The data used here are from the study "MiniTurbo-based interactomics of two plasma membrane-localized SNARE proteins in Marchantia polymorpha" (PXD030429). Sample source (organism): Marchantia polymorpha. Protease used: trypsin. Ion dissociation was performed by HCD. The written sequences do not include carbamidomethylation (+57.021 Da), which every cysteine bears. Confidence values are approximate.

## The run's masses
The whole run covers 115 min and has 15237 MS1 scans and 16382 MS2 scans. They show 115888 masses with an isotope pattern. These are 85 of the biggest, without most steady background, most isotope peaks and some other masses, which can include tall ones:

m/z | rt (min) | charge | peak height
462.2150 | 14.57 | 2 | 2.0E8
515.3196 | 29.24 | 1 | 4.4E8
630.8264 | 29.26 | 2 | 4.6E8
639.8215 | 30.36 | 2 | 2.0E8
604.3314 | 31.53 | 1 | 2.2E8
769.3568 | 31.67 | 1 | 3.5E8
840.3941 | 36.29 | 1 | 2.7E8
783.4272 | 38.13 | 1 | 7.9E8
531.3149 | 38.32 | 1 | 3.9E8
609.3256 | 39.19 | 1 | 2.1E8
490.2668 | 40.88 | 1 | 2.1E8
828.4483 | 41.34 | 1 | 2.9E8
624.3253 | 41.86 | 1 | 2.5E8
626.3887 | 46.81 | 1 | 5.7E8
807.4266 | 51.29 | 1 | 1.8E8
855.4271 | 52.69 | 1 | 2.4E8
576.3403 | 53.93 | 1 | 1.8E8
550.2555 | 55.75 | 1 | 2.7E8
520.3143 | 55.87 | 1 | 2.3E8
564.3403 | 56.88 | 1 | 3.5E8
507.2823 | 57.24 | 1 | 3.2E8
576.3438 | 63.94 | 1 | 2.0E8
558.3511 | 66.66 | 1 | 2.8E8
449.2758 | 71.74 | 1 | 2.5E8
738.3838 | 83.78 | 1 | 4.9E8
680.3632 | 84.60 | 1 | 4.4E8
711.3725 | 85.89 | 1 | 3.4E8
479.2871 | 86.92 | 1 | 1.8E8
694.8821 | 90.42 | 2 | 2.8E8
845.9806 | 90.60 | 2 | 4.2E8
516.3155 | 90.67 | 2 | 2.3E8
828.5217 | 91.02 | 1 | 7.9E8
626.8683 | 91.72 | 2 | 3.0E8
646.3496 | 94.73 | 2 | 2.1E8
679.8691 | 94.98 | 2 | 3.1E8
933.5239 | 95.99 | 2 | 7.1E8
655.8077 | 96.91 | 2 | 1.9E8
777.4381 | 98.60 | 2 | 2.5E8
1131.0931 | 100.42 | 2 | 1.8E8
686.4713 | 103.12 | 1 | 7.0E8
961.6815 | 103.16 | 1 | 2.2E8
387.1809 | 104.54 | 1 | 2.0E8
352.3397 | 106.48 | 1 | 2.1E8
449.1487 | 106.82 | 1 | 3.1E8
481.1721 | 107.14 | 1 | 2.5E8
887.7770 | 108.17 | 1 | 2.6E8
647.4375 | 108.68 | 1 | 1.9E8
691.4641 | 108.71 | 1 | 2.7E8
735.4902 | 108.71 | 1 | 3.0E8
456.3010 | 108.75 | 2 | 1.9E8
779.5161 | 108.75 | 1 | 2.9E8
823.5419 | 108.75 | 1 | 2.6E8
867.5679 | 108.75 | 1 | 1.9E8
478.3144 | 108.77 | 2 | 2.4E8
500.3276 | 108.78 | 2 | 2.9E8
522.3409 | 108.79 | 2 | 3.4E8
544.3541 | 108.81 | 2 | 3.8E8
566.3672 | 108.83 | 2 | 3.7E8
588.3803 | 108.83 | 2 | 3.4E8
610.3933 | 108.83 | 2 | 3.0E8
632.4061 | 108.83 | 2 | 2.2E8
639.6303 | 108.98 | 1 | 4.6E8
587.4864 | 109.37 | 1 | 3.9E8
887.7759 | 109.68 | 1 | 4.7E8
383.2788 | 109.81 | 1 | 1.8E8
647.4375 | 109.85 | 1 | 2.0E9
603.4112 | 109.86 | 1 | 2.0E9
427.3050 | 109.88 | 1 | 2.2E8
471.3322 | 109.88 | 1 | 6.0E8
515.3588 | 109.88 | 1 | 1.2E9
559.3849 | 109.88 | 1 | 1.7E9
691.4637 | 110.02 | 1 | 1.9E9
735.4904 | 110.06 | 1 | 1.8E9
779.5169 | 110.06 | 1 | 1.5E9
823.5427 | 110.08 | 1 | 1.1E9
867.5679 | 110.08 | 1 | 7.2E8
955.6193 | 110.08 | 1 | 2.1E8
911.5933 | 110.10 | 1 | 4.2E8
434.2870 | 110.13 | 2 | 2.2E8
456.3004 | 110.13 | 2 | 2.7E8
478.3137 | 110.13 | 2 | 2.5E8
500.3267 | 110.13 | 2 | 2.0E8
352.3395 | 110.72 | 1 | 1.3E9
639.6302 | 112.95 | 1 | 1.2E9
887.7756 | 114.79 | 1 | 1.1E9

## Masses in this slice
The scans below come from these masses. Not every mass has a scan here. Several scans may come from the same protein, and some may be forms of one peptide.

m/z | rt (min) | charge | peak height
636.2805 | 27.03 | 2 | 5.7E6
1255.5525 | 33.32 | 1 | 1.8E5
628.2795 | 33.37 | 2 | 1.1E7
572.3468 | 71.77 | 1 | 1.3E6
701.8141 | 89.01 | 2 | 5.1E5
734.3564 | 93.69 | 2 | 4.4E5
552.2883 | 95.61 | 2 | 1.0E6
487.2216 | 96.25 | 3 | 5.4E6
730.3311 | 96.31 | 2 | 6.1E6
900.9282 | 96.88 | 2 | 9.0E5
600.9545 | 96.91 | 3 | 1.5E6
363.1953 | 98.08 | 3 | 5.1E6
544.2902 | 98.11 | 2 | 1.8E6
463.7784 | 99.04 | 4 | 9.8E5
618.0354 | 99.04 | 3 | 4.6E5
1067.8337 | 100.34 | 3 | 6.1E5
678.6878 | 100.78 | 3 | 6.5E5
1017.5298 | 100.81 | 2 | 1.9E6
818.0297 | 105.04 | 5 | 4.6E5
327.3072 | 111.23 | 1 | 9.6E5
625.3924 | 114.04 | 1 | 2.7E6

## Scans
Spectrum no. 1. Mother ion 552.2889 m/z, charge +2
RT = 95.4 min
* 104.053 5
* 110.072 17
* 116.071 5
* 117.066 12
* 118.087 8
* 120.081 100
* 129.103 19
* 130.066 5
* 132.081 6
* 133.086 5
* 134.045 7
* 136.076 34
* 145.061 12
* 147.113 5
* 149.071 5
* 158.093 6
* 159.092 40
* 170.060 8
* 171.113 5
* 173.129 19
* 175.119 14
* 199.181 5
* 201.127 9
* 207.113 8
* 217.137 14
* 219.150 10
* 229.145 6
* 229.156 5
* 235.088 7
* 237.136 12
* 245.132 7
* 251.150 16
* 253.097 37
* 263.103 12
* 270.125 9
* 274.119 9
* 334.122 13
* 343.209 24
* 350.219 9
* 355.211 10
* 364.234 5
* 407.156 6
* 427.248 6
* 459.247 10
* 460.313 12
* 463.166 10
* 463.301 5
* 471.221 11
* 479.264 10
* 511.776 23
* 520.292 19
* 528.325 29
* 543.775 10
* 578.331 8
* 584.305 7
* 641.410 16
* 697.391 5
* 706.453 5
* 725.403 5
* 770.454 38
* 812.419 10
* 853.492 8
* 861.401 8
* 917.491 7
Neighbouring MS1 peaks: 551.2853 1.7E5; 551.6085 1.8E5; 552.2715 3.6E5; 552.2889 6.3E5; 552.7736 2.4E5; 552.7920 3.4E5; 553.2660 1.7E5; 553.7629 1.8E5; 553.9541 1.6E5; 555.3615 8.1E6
What each peak is: 175.119 is y1 +R; 343.209 is y3 +PA; 528.325 is y5 +GK; 641.410 is y6 +I; 770.454 is y7 +E; 917.491 is y8 +M[Oxidation]; 459.247 is y8++; 334.122 is b2 +WM[Oxidation]; 463.166 is b3 +E; 158.093 is y1-NH3; 853.492 is y8-CH4SO; 427.248 is y8-CH4SO++; 270.125 is b2-CH4SO; 543.775 is precursor-NH3++; 104.053 is imm M; 159.092 is imm W
Top hit: WM[Oxidation]EIGKPAR
Match confidence: confident, 99%

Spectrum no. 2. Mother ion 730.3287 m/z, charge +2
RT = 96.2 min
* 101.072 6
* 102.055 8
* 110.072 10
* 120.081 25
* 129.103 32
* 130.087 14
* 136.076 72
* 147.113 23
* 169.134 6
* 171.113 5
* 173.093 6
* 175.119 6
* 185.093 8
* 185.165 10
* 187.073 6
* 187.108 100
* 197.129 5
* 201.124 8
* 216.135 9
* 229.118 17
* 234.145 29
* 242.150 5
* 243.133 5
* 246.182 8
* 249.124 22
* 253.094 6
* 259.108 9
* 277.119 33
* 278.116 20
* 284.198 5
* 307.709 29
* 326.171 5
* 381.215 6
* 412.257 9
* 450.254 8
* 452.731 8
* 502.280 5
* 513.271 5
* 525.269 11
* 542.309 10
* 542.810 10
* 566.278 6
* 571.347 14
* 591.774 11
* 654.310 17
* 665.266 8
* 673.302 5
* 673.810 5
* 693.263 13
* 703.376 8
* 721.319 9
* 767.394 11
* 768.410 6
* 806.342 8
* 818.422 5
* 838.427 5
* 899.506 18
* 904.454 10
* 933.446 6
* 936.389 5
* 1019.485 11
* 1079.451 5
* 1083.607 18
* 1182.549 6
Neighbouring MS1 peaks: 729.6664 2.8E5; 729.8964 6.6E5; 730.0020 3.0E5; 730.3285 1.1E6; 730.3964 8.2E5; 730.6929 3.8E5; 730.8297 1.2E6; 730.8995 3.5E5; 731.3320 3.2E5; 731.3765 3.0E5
What each peak is: 147.113 is y1 +K; 234.145 is y2 +S; 381.215 is y3 +F; 525.269 is y5 +GS; 654.310 is y6 +E; 767.394 is y7 +I; 904.454 is y8 +H; 452.731 is y8++; 1019.485 is y9 +D; 1182.549 is y10 +Y; 591.774 is y10++; 673.302 is y11++ +Y; 278.116 is b3 +GGY; 693.263 is b6 +YDH; 806.342 is b7 +I; 1079.451 is b10 +EGS; 129.103 is y1-H2O; 130.087 is y1-NH3; 216.135 is y2-H2O; 665.266 is a6; 721.319 is precursor-H2O++; 102.055 is imm E; 110.072 is imm H; 120.081 is imm F; 136.076 is imm Y
Top hit: GGYYDHIEGSFSK
Match confidence: confident, 99%

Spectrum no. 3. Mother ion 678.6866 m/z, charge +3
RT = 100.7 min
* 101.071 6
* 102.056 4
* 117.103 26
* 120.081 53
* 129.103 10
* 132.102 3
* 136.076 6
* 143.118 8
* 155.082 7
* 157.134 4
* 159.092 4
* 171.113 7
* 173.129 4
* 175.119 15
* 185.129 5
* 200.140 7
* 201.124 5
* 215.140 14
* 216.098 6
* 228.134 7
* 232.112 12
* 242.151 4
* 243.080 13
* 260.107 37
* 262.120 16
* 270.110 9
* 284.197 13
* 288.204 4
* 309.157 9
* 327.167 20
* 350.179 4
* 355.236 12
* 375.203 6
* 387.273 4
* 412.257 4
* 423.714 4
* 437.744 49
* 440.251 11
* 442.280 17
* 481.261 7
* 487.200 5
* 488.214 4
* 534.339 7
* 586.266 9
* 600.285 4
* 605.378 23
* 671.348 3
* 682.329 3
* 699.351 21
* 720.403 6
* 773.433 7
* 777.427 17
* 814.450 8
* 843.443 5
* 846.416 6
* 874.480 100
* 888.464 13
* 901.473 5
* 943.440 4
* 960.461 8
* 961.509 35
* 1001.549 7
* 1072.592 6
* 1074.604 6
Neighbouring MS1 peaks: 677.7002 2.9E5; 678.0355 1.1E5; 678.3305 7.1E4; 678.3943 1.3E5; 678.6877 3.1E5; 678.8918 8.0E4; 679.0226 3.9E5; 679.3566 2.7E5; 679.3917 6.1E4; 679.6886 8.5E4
What each peak is: 175.119 is y1 +R; 288.204 is y2 +I; 387.273 is y3 +V; 534.339 is y4 +F; 605.378 is y5 +A; 720.403 is y6 +D; 777.427 is y7 +G; 874.480 is y8 +P; 437.744 is y8++; 961.509 is y9 +S; 481.261 is y9++; 1074.604 is y10 +L; 260.107 is b2 +VC; 586.266 is b5 +PTQ; 699.351 is b6 +I; 846.416 is b7 +F; 960.461 is b8 +N; 682.329 is b6-NH3; 943.440 is b8-NH3; 232.112 is a2; 155.082 is int(PG); 173.129 is int(LS-CO); 200.140 is int(NL-CO); 201.124 is int(LS); 228.134 is int(NL); 242.151 is int(QI); 262.120 is int(FN); 270.110 is int(PGD); 309.157 is int(PTQ-H2O); 327.167 is int(PTQ); 375.203 is int(IFN); 440.251 is int(PTQI); 487.200 is int(CPTQ); 488.214 is int(PGDAF); 101.071 is imm Q; 120.081 is imm F
Top hit: VCPTQIFNLSPGDAFVIR
Match confidence: confident, 99%

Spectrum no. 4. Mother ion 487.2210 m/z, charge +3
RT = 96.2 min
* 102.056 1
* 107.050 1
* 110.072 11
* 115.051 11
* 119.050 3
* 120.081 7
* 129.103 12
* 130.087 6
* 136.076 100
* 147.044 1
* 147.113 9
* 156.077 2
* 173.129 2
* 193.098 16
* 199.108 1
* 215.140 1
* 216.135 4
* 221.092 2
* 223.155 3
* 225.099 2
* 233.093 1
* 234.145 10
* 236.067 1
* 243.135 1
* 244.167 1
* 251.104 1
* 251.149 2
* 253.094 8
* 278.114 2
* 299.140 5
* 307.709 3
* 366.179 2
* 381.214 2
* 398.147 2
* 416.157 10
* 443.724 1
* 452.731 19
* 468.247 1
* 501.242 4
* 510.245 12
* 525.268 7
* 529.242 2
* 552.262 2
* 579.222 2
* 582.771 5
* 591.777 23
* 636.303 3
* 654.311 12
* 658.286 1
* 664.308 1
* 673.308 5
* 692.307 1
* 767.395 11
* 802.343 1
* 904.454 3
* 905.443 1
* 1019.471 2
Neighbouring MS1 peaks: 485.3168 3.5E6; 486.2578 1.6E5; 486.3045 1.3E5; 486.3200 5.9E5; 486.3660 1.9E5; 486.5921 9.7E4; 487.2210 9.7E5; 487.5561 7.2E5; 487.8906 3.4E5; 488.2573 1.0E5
The same neutral mass as scan 2, in a different charge state and at about the same time. Recurring here: scan 2's y3, y5, y6, y7, y8, y8++, y10++ and y11++.
What each peak is: 147.113 is y1 +K; 234.145 is y2 +S; 381.214 is y3 +F; 468.247 is y4 +S; 525.268 is y5 +G; 654.311 is y6 +E; 767.395 is y7 +I; 904.454 is y8 +H; 452.731 is y8++; 510.245 is y9++ +D; 591.777 is y10++ +Y; 673.308 is y11++ +Y; 115.051 is b2 +GG; 278.114 is b3 +Y; 129.103 is y1-H2O; 130.087 is y1-NH3; 216.135 is y2-H2O; 636.303 is y6-H2O; 443.724 is y8-H2O++; 501.242 is y9-H2O++; 582.771 is y10-H2O++; 664.308 is y11-H2O++; 193.098 is int(GY-CO); 215.140 is int(IE-CO); 221.092 is int(GY); 223.155 is int(HI-CO); 225.099 is int(DH-CO); 243.135 is int(IE); 251.149 is int(HI); 253.094 is int(DH); 366.179 is int(DHI); 416.157 is int(YDH); 529.242 is int(YDHI); 579.222 is int(YYDH); 102.056 is imm E; 110.072 is imm H; 120.081 is imm F; 136.076 is imm Y
Top hit: GGYYDHIEGSFSK
Match confidence: confident, 99%

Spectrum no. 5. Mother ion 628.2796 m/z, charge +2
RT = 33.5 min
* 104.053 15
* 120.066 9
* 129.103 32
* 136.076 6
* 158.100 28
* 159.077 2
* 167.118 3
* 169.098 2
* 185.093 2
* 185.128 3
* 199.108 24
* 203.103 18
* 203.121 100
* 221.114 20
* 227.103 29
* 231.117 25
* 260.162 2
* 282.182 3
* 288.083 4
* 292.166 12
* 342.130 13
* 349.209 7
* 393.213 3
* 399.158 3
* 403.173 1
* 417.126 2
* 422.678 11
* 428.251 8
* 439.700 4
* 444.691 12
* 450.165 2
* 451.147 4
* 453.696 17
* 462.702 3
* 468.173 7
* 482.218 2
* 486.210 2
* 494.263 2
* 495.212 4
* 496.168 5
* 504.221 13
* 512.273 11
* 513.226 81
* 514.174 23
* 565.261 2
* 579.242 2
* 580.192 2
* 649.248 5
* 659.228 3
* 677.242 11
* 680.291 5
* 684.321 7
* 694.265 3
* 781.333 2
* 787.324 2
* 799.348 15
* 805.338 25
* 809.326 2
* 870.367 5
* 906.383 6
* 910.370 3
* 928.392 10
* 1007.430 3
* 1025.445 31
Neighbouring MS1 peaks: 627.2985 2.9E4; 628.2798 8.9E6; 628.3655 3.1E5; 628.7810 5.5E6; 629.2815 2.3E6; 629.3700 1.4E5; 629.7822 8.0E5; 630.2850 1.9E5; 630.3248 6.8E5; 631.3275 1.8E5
What each peak is: 120.066 is y1 +T; 221.114 is y2 +T; 349.209 is y3 +K; 512.273 is y4 +Y; 684.321 is y6 +GD; 799.348 is y7 +D; 928.392 is y8 +E; 1025.445 is y9 +P; 513.226 is y9++; 231.117 is b2 +MV; 203.103 is y2-H2O; 494.263 is y4-H2O; 781.333 is y7-H2O; 1007.430 is y9-H2O; 504.221 is y9-H2O++; 203.121 is a2; 199.108 is int(PE-CO); 227.103 is int(PE); 288.083 is int(DGD); 292.166 is int(YK); 342.130 is int(PED); 393.213 is int(YKT); 417.126 is int(EDGD); 451.147 is int(DGDY); 677.242 is int(PEDGDY); 104.053 is imm M; 136.076 is imm Y
Top hit: MVPEDGDYKTT
Match confidence: confident, 99%

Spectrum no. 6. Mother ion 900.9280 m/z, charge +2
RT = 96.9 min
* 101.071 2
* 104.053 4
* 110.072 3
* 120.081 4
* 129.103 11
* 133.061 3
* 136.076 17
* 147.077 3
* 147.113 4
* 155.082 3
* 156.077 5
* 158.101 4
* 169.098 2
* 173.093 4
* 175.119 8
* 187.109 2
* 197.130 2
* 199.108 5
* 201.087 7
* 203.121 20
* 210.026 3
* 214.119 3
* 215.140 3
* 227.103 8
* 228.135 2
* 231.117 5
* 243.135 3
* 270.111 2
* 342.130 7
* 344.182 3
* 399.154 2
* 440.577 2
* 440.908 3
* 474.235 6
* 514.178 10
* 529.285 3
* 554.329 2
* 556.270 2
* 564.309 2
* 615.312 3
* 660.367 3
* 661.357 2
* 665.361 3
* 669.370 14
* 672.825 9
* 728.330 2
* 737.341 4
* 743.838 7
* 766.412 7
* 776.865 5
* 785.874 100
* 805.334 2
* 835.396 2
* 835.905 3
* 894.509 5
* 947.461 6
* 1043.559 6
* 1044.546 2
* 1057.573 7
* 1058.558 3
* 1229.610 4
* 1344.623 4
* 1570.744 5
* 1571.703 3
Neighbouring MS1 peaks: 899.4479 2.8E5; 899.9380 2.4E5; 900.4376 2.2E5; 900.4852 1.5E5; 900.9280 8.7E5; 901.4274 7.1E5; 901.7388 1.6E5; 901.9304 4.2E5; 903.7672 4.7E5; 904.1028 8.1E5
Compared with scan 5, this peptide measures about 545.30 Da heavier. Shared peaks include that scan's b2. Moved by the same mass: that scan's y1 to 665.361 (y5 here), y2 to 766.412 (y6 here), y3 to 894.509 (y7 here), y4 to 1057.573 (y8 here), y6 to 1229.610 (y10 here).
What each peak is: 175.119 is y1 +R; 564.309 is y4 +FIE; 665.361 is y5 +T; 766.412 is y6 +T; 894.509 is y7 +K; 1057.573 is y8 +Y; 529.285 is y8++; 1229.610 is y10 +GD; 615.312 is y10++; 1344.623 is y11 +D; 672.825 is y11++; 737.341 is y12++ +E; 1570.744 is y13 +P; 785.874 is y13++; 835.396 is y14++ +V; 231.117 is b2 +MV; 728.330 is y12-H2O++; 776.865 is y13-H2O++; 203.121 is a2; 197.130 is int(VP); 199.108 is int(PE-CO); 215.140 is int(IE-CO); 227.103 is int(PE); 243.135 is int(IE); 342.130 is int(PED); 399.154 is int(PEDG); 514.178 is int(PEDGD); 104.053 is imm M; 120.081 is imm F; 136.076 is imm Y; 835.905 is y14++ isotope
Top hit: MVPEDGDYKTTFIER
Match confidence: confident, 99%

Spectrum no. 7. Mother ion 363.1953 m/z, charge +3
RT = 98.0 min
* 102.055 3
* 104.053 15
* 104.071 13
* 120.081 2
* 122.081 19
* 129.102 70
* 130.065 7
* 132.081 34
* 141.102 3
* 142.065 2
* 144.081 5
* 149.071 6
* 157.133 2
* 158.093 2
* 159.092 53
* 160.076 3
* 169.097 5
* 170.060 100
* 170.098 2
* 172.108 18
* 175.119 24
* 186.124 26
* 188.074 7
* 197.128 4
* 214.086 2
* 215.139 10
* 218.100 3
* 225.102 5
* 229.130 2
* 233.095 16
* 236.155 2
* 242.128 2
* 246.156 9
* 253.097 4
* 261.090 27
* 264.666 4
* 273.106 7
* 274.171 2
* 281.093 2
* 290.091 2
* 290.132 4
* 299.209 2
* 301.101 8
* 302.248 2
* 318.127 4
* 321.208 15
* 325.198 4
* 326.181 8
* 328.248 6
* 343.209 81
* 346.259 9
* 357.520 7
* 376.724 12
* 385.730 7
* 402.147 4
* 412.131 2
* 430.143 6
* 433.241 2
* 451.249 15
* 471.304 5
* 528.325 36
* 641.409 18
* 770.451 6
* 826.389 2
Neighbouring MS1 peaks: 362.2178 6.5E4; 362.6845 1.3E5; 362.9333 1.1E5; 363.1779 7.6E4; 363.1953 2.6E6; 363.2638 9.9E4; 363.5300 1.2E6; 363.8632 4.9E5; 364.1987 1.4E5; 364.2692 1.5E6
Compared with scan 1, this peptide measures about 16.00 Da lighter. The peaks in common include scan 1's y1, y3, y5, y6 and y7. Moved by the same mass, divided by the ion's charge: scan 1's b2 to 318.127, y8++ to 451.249.
What each peak is: 175.119 is y1 +R; 246.156 is y2 +A; 343.209 is y3 +P; 172.108 is y3++; 471.304 is y4 +K; 236.155 is y4++; 528.325 is y5 +G; 264.666 is y5++; 641.409 is y6 +I; 321.208 is y6++; 770.451 is y7 +E; 385.730 is y7++; 451.249 is y8++ +M; 318.127 is b2 +WM; 158.093 is y1-NH3; 229.130 is y2-NH3; 325.198 is y3-H2O; 326.181 is y3-NH3; 376.724 is y7-H2O++; 290.132 is a2; 357.520 is precursor-NH3+++; 141.102 is int(PA-CO); 169.097 is int(PA); 186.124 is int(GK); 233.095 is int(ME-CO); 261.090 is int(ME); 299.209 is int(IGK); 102.055 is imm E; 104.053 is imm M; 159.092 is imm W
Top hit: WMEIGKPAR
Match confidence: confident, 99%

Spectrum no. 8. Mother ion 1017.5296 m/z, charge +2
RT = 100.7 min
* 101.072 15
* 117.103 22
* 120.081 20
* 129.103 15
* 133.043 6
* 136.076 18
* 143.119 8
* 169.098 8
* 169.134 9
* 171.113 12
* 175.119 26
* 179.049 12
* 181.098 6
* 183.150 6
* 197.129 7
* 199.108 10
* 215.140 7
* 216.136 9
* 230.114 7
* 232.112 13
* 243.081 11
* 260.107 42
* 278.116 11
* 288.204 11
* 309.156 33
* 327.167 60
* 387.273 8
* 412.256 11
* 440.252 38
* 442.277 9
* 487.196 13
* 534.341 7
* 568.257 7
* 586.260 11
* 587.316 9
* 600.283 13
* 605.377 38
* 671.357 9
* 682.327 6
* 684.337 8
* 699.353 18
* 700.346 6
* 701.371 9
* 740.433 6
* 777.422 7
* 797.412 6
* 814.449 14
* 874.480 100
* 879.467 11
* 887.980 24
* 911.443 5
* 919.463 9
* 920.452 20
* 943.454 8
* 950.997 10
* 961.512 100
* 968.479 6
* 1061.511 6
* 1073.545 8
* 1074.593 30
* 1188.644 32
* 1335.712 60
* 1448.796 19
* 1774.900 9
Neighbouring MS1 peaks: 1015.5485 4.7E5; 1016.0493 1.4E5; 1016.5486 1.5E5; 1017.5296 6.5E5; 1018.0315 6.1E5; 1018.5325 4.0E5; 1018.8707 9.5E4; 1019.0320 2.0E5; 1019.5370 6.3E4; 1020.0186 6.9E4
Same neutral mass as scan 3, at another charge and at about the same time. Recurring here: scan 3's y2, y3, y4, y5, y7, y8, y9 and y10.
What each peak is: 175.119 is y1 +R; 288.204 is y2 +I; 387.273 is y3 +V; 534.341 is y4 +F; 605.377 is y5 +A; 777.422 is y7 +GD; 874.480 is y8 +P; 961.512 is y9 +S; 1074.593 is y10 +L; 1188.644 is y11 +N; 1335.712 is y12 +F; 1448.796 is y13 +I; 887.980 is y16++ +PTQ; 260.107 is b2 +VC; 586.260 is b5 +PTQ; 699.353 is b6 +I; 1073.545 is b9 +FNL; 879.467 is y16-NH3++; 568.257 is b5-H2O; 682.327 is b6-NH3; 232.112 is a2; 671.357 is a6; 171.113 is int(PT-CO); 181.098 is int(PT-H2O); 199.108 is int(PT); 230.114 is int(TQ); 309.156 is int(PTQ-H2O); 327.167 is int(PTQ); 440.252 is int(PTQI); 487.196 is int(CPTQ); 587.316 is int(PTQIF); 101.072 is imm Q; 120.081 is imm F; 133.043 is imm C(cam)
Top hit: VCPTQIFNLSPGDAFVIR
Match confidence: confident, 99%

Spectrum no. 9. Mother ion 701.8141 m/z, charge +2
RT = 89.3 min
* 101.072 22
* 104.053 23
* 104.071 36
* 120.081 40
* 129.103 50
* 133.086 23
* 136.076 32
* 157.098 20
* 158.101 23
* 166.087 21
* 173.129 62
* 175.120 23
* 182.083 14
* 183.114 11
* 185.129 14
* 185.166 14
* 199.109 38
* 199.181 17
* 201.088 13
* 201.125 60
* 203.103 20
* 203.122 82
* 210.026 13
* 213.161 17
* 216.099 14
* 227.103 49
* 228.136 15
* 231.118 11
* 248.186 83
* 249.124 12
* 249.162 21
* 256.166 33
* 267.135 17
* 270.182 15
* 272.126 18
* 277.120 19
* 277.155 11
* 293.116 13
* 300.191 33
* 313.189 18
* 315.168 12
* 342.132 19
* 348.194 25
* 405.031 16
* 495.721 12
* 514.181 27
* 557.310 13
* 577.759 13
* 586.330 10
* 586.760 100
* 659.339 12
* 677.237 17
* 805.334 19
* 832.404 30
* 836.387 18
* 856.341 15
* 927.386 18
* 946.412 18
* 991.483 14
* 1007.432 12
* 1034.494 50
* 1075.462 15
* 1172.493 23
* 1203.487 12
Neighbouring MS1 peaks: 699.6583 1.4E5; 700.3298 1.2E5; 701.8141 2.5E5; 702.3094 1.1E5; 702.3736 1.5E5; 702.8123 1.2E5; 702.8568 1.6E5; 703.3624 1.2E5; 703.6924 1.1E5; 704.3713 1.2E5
Compared with scan 5, this peptide measures about 147.07 Da heavier. Recurring here: scan 5's b2. Moved by the same mass: that scan's y1 to 267.135 (y2 here), y4 to 659.339 (y5 here), y7 to 946.412 (y8 here), y8 to 1075.462 (y9 here), y9 to 1172.493 (y10 here).
What each peak is: 166.087 is y1 +F; 267.135 is y2 +T; 659.339 is y5 +YKT; 946.412 is y8 +DGD; 1075.462 is y9 +E; 1172.493 is y10 +P; 586.760 is y10++; 231.118 is b2 +MV; 249.124 is y2-H2O; 577.759 is y10-H2O++; 203.122 is a2; 342.132 is int(PED); 514.181 is int(PEDGD); 104.053 is imm M; 120.081 is imm F; 136.076 is imm Y
Top hit: MVPEDGDYKTTF
Match confidence: confident, 99%

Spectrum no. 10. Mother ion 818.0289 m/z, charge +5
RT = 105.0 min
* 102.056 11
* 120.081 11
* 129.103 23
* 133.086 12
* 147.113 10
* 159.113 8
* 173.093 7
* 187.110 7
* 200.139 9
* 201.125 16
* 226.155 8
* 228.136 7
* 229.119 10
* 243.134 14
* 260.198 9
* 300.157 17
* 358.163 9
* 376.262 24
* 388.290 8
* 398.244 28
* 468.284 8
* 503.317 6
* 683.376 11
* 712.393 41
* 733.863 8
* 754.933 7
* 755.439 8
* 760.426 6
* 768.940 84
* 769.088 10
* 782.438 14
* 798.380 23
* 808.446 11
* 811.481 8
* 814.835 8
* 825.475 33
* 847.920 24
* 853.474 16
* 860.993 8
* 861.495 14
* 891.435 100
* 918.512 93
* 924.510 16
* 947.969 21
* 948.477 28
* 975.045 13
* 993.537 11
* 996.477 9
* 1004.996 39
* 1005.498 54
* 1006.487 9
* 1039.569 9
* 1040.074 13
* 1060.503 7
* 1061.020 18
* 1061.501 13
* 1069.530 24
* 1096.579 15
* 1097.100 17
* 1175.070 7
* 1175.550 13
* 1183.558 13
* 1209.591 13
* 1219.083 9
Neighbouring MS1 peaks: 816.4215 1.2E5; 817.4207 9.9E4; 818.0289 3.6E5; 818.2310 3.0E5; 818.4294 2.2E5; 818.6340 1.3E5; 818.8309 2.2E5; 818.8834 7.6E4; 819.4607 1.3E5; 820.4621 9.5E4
What each peak is: 147.113 is y1 +K; 260.198 is y2 +L; 388.290 is y3 +K; 503.317 is y4 +D; 808.446 is y7 +SAF; 993.537 is y9 +GQ; 1209.591 is y11 +SE; 733.863 is y13++ +EQ; 798.380 is y14++ +E; 847.920 is y15++ +V; 891.435 is y16++ +S; 947.969 is y17++ +L; 1004.996 is y18++ +N; 1069.530 is y19++ +E; 1183.558 is y21++ +DL; 1219.083 is y22++ +A; 226.155 is b2 +KP; 468.284 is b4 +EL; 683.376 is b7 +SGA; 782.438 is b8 +V; 853.474 is b9 +A; 924.510 is b10 +A; 712.393 is b14++; 768.940 is b15++ +L; 825.475 is b16++ +L; 860.993 is b17++ +A; 918.512 is b18++ +D; 975.045 is b19++ +L; 1039.569 is b20++ +E; 1096.579 is b21++ +N; 769.088 is b22+++ +L; 129.103 is y1-H2O; 996.477 is y18-NH3++; 1060.503 is y19-H2O++; 1061.020 is y19-NH3++; 1175.070 is y21-NH3++; 760.426 is b15-NH3++; 200.139 is int(AK); 201.125 is int(LS); 229.119 is int(DL); 243.134 is int(EL); 300.157 is int(LAD); 358.163 is int(DLE); 102.056 is imm E; 120.081 is imm F; 861.495 is b17++ isotope; 948.477 is y17++ isotope; 1005.498 is y18++ isotope; 1040.074 is b20++ isotope
Top hit: KPELSGAVAAKLEELLADLENLSVEEQSEGQSAFDKLK
Match confidence: confident, 99%

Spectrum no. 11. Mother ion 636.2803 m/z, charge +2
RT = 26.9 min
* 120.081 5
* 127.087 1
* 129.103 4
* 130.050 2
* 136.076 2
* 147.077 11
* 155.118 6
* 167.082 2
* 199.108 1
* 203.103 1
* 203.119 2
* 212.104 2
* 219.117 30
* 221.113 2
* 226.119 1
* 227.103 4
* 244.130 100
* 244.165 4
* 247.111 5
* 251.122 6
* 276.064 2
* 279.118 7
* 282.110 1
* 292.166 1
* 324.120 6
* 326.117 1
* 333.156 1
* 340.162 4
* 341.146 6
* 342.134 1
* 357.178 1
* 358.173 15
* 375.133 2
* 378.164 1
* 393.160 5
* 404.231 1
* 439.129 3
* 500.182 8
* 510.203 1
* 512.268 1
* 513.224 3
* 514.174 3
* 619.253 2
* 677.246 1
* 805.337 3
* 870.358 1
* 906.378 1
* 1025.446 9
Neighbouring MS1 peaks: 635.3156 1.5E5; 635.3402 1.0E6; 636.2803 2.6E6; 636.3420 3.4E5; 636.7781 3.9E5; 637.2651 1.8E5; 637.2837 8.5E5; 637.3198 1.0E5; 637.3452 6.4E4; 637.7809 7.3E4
What each peak is: no ion series assigned
Top hit: unassigned

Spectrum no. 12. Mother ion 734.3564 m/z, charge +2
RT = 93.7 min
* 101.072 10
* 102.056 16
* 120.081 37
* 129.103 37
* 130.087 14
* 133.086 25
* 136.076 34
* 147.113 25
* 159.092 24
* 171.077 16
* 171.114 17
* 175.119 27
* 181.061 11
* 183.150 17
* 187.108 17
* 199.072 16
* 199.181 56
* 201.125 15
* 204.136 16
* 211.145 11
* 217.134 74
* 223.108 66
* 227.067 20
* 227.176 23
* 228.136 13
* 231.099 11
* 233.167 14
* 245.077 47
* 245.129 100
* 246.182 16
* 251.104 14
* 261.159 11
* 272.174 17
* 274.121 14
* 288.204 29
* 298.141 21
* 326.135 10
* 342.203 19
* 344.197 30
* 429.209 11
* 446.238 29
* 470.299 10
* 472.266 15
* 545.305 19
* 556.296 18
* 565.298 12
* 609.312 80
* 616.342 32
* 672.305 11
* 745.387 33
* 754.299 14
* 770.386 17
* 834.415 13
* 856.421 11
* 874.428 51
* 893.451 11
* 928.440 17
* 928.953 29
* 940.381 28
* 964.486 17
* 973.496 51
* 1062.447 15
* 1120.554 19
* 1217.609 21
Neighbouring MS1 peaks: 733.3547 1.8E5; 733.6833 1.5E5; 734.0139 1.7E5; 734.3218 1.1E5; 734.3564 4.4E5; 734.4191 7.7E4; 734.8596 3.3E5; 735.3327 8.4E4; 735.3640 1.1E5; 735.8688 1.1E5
What each peak is: 147.113 is y1 +K; 204.136 is y2 +G; 446.238 is y4 +NQ; 545.305 is y5 +V; 616.342 is y6 +A; 745.387 is y7 +E; 874.428 is y8 +E; 973.496 is y9 +V; 1217.609 is y11 +PF; 609.312 is y11++; 251.104 is b2 +SY; 129.103 is y1-H2O; 130.087 is y1-NH3; 187.108 is y2-NH3; 429.209 is y4-NH3; 856.421 is y8-H2O; 223.108 is a2; 344.197 is int(PFV); 101.072 is imm Q; 102.056 is imm E; 120.081 is imm F; 136.076 is imm Y
Top hit: SYPFVEEAVNQGK
Match confidence: confident, 99%

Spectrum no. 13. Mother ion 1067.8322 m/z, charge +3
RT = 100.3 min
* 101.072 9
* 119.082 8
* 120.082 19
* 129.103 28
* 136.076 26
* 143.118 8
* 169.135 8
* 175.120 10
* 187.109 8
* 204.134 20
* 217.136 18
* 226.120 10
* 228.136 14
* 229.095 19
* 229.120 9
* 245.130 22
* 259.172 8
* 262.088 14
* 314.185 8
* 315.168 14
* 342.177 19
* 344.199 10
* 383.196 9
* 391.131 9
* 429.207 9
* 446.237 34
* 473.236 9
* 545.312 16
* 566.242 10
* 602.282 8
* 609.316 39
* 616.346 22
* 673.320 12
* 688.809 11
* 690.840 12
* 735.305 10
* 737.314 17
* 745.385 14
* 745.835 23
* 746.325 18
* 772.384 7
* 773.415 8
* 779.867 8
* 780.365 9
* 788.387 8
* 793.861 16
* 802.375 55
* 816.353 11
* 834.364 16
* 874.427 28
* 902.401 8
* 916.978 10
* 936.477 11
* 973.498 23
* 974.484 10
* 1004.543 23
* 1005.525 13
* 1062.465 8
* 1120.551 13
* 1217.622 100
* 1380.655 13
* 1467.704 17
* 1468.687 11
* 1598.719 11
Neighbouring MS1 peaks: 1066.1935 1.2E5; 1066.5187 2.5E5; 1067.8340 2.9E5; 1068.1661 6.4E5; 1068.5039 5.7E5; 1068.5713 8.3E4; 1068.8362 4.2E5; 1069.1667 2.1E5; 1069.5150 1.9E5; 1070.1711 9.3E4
Against scan 12, the neutral mass is about 1733.78 Da heavier. Recurring here: scan 12's y4, y5, y6, y7, y8, y9, y11 and y11++.
What each peak is: 204.134 is y2 +GK; 446.237 is y4 +NQ; 545.312 is y5 +V; 616.346 is y6 +A; 745.385 is y7 +E; 874.427 is y8 +E; 973.498 is y9 +V; 1120.551 is y10 +F; 1217.622 is y11 +P; 609.316 is y11++; 1380.655 is y12 +Y; 690.840 is y12++; 1467.704 is y13 +S; 262.088 is b2 +TC; 391.131 is b3 +E; 735.305 is b6 +KES; 834.364 is b7 +V; 1062.465 is b9 +NN; 688.809 is b12++ +SLN; 745.835 is b13++ +N; 802.375 is b14++ +L; 129.103 is y1-H2O; 187.109 is y2-NH3; 314.185 is y3-H2O; 315.168 is y3-NH3; 429.207 is y4-NH3; 816.353 is b7-H2O; 566.242 is b10-H2O++; 737.314 is b13-NH3++; 793.861 is b14-NH3++; 902.401 is b16-H2O++; 217.136 is int(LM-CO); 228.136 is int(LN); 229.095 is int(NN); 229.120 is int(VE); 245.130 is int(LM); 342.177 is int(LNN); 344.199 is int(PFV); 602.282 is int(PFVEE); 673.320 is int(PFVEEA); 101.072 is imm Q; 120.082 is imm F; 136.076 is imm Y
Top hit: TCEKESVNNSLNNLMSYPFVEEAVNQGK
Match confidence: confident, 99%

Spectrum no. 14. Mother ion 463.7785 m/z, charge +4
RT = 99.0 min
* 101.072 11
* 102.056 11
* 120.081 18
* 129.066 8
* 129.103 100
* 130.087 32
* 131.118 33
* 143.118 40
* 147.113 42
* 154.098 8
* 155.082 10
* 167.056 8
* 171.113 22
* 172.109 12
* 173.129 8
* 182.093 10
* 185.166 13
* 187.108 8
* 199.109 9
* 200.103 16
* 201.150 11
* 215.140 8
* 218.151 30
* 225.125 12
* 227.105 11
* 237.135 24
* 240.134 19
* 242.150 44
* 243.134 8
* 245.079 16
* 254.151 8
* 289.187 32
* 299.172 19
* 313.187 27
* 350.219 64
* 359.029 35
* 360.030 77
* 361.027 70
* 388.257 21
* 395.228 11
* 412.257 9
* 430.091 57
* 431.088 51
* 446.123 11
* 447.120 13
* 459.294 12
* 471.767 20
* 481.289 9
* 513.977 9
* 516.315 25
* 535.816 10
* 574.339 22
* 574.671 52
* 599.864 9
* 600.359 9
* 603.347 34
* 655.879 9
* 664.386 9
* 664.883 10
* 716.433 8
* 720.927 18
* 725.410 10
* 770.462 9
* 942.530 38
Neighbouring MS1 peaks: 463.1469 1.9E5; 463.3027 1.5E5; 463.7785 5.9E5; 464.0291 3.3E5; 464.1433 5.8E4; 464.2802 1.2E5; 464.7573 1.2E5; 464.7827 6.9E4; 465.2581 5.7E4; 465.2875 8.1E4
What each peak is: 147.113 is y1 +K; 218.151 is y2 +A; 289.187 is y3 +A; 388.257 is y4 +V; 459.294 is y5 +A; 516.315 is y6 +G; 603.347 is y7 +S; 716.433 is y8 +L; 942.530 is y10 +PE; 471.767 is y10++; 535.816 is y11++ +K; 599.864 is y12++ +K; 664.386 is y13++ +E; 720.927 is y14++ +I; 770.462 is y15++ +V; 513.977 is y15+++; 242.150 is b2 +IQ; 313.187 is b3 +A; 412.257 is b4 +V; 129.103 is y1-H2O; 130.087 is y1-NH3; 655.879 is y13-NH3++; 225.125 is b2-NH3; 395.228 is b4-NH3; 299.172 is int(QAV); 101.072 is imm Q; 102.056 is imm E; 664.883 is y13++ isotope
Top hit: IQAVIEKKPELSGAVAAK
Match confidence: confident, 99%

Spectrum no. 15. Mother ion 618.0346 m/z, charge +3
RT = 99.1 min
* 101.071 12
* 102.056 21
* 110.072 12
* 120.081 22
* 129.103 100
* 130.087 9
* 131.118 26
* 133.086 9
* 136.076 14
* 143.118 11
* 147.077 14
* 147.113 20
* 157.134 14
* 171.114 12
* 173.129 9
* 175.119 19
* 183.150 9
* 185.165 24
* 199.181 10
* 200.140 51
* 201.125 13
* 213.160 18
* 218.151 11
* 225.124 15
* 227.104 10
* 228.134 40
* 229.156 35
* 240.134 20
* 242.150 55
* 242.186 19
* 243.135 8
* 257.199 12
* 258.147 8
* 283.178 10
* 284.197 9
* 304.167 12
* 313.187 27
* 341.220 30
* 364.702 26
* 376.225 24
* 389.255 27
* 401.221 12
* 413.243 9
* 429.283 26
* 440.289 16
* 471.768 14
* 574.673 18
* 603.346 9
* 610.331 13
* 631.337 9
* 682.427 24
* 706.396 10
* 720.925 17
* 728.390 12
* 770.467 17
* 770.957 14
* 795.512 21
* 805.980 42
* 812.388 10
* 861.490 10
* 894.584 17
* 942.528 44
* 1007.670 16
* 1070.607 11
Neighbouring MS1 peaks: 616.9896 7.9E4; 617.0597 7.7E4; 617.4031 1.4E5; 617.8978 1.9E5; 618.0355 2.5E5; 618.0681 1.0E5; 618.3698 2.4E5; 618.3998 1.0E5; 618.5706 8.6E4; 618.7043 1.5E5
The same neutral mass as scan 14, at another charge and at about the same time. The peaks in common include that scan's b3, y1, y2, y7, y10, y10++, y14++ and y15++.
What each peak is: 147.113 is y1 +K; 218.151 is y2 +A; 603.346 is y7; 942.528 is y10 +PEL; 471.768 is y10++; 720.925 is y14++; 770.467 is y15++ +V; 805.980 is y16++ +A; 242.150 is b2 +IQ; 313.187 is b3 +A; 129.103 is y1-H2O; 130.087 is y1-NH3; 200.140 is y2-H2O; 201.125 is y2-NH3; 861.490 is y17-NH3++; 225.124 is b2-NH3; 228.134 is int(GAV); 240.134 is int(LSG-H2O); 258.147 is int(LSG); 284.197 is int(AVI); 413.243 is int(AVIE); 101.071 is imm Q; 102.056 is imm E
Top hit: IQAVIEKKPELSGAVAAK
Match confidence: probable, 90%

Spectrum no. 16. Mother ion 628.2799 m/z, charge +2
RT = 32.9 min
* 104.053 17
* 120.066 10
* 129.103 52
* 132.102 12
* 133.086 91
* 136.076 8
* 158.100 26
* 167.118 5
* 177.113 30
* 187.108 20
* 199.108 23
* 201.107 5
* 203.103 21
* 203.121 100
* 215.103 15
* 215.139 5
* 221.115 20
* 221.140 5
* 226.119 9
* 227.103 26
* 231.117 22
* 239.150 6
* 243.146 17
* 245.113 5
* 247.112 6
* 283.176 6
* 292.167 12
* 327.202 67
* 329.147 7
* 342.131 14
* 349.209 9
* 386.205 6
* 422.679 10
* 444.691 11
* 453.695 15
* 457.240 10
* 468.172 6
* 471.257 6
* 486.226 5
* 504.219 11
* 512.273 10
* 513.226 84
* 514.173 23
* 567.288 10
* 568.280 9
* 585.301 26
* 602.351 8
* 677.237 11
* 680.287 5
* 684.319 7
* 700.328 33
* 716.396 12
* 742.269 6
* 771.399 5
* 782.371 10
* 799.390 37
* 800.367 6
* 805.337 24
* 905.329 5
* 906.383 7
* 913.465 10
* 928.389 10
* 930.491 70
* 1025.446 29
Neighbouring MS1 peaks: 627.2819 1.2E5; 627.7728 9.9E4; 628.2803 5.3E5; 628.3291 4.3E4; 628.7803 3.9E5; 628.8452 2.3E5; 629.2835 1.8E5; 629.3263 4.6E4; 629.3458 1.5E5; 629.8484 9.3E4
Same precursor as scan 5. Shared peaks include scan 5's y1, y2, y3, y4, y6, y8, y9 and y9++.
What each peak is: 120.066 is y1 +T; 221.115 is y2 +T; 349.209 is y3 +K; 512.273 is y4 +Y; 684.319 is y6 +GD; 928.389 is y8 +ED; 1025.446 is y9 +P; 513.226 is y9++; 231.117 is b2 +MV; 203.103 is y2-H2O; 504.219 is y9-H2O++; 203.121 is a2; 342.131 is int(PED); 104.053 is imm M; 136.076 is imm Y
Top hit: MVPEDGDYKTT
Match confidence: confident, 99%

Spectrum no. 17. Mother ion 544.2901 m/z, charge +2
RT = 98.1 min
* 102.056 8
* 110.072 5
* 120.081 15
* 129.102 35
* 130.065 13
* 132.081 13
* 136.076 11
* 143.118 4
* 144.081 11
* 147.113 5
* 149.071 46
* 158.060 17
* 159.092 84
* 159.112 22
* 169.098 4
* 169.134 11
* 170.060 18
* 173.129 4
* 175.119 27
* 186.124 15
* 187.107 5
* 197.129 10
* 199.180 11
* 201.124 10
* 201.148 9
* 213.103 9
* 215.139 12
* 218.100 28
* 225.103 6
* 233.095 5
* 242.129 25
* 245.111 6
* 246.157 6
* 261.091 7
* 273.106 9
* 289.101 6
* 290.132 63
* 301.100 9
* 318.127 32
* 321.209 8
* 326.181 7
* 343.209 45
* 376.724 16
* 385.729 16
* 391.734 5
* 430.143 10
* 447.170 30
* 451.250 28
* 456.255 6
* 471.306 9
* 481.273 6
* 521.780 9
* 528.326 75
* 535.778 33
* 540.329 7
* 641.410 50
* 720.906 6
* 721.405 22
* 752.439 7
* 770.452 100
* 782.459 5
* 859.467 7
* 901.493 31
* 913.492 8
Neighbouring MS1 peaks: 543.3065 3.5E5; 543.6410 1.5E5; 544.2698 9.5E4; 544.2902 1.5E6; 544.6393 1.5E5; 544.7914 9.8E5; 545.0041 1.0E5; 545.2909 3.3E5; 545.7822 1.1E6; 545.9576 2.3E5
Same neutral mass as scan 7, in a different charge state and at about the same time. Shared peaks include scan 7's y3, y4, y5, y6, y6++, y7, y7++ and y8++.
What each peak is: 175.119 is y1 +R; 246.157 is y2 +A; 343.209 is y3 +P; 471.306 is y4 +K; 528.326 is y5 +G; 641.410 is y6 +I; 321.209 is y6++; 770.452 is y7 +E; 385.729 is y7++; 901.493 is y8 +M; 451.250 is y8++; 318.127 is b2 +WM; 447.170 is b3 +E; 326.181 is y3-NH3; 752.439 is y7-H2O; 376.724 is y7-H2O++; 290.132 is a2; 535.778 is precursor-NH3++; 169.098 is int(PA); 186.124 is int(GK); 233.095 is int(ME-CO); 261.091 is int(ME); 102.056 is imm E; 159.092 is imm W
Top hit: WMEIGKPAR
Match confidence: confident, 99%

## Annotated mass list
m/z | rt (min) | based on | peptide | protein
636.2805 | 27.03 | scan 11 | unknown | -
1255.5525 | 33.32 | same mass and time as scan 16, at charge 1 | MVPEDGDYKTT | carbonic anhydrase (A0A176WDK8)
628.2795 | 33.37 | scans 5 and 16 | MVPEDGDYKTT | carbonic anhydrase (A0A176WDK8)
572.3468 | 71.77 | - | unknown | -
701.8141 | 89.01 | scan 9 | MVPEDGDYKTTF | carbonic anhydrase (A0A176WDK8)
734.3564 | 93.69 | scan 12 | SYPFVEEAVNQGK | carbonic anhydrase (A0A176WDK8)
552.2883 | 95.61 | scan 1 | WM[Oxidation]EIGKPAR | carbonic anhydrase (A0A176WDK8)
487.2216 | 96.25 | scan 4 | GGYYDHIEGSFSK | carbonic anhydrase (A0A176WDK8)
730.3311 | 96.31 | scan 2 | GGYYDHIEGSFSK | carbonic anhydrase (A0A176WDK8)
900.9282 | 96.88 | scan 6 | MVPEDGDYKTTFIER | carbonic anhydrase (A0A176WDK8)
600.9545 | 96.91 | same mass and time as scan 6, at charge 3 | MVPEDGDYKTTFIER | carbonic anhydrase (A0A176WDK8)
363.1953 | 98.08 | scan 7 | WMEIGKPAR | carbonic anhydrase (A0A176WDK8)
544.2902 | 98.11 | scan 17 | WMEIGKPAR | carbonic anhydrase (A0A176WDK8)
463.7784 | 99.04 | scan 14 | IQAVIEKKPELSGAVAAK | carbonic anhydrase (A0A176WDK8)
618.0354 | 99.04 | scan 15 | IQAVIEKKPELSGAVAAK | carbonic anhydrase (A0A176WDK8)
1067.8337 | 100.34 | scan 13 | TCEKESVNNSLNNLMSYPFVEEAVNQGK | carbonic anhydrase (A0A176WDK8)
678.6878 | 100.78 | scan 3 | VCPTQIFNLSPGDAFVIR | carbonic anhydrase (A0A176WDK8)
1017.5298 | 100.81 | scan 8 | VCPTQIFNLSPGDAFVIR | carbonic anhydrase (A0A176WDK8)
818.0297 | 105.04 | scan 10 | KPELSGAVAAKLEELLADLENLSVEEQSEGQSAFDKLK | carbonic anhydrase (A0A176WDK8)
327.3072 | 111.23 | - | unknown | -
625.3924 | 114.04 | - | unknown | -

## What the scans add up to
- Scans 1, 2, 3, 4, 5, 6, 7, 8, 9, 10, 12, 13, 14, 15, 16 and 17: 10 peptides of carbonic anhydrase (AXG93_2018s1610, A0A176WDK8). These scans cover residues 12-56, 95-112, 162-185, 203-230 and 235-247 of its 467 residues.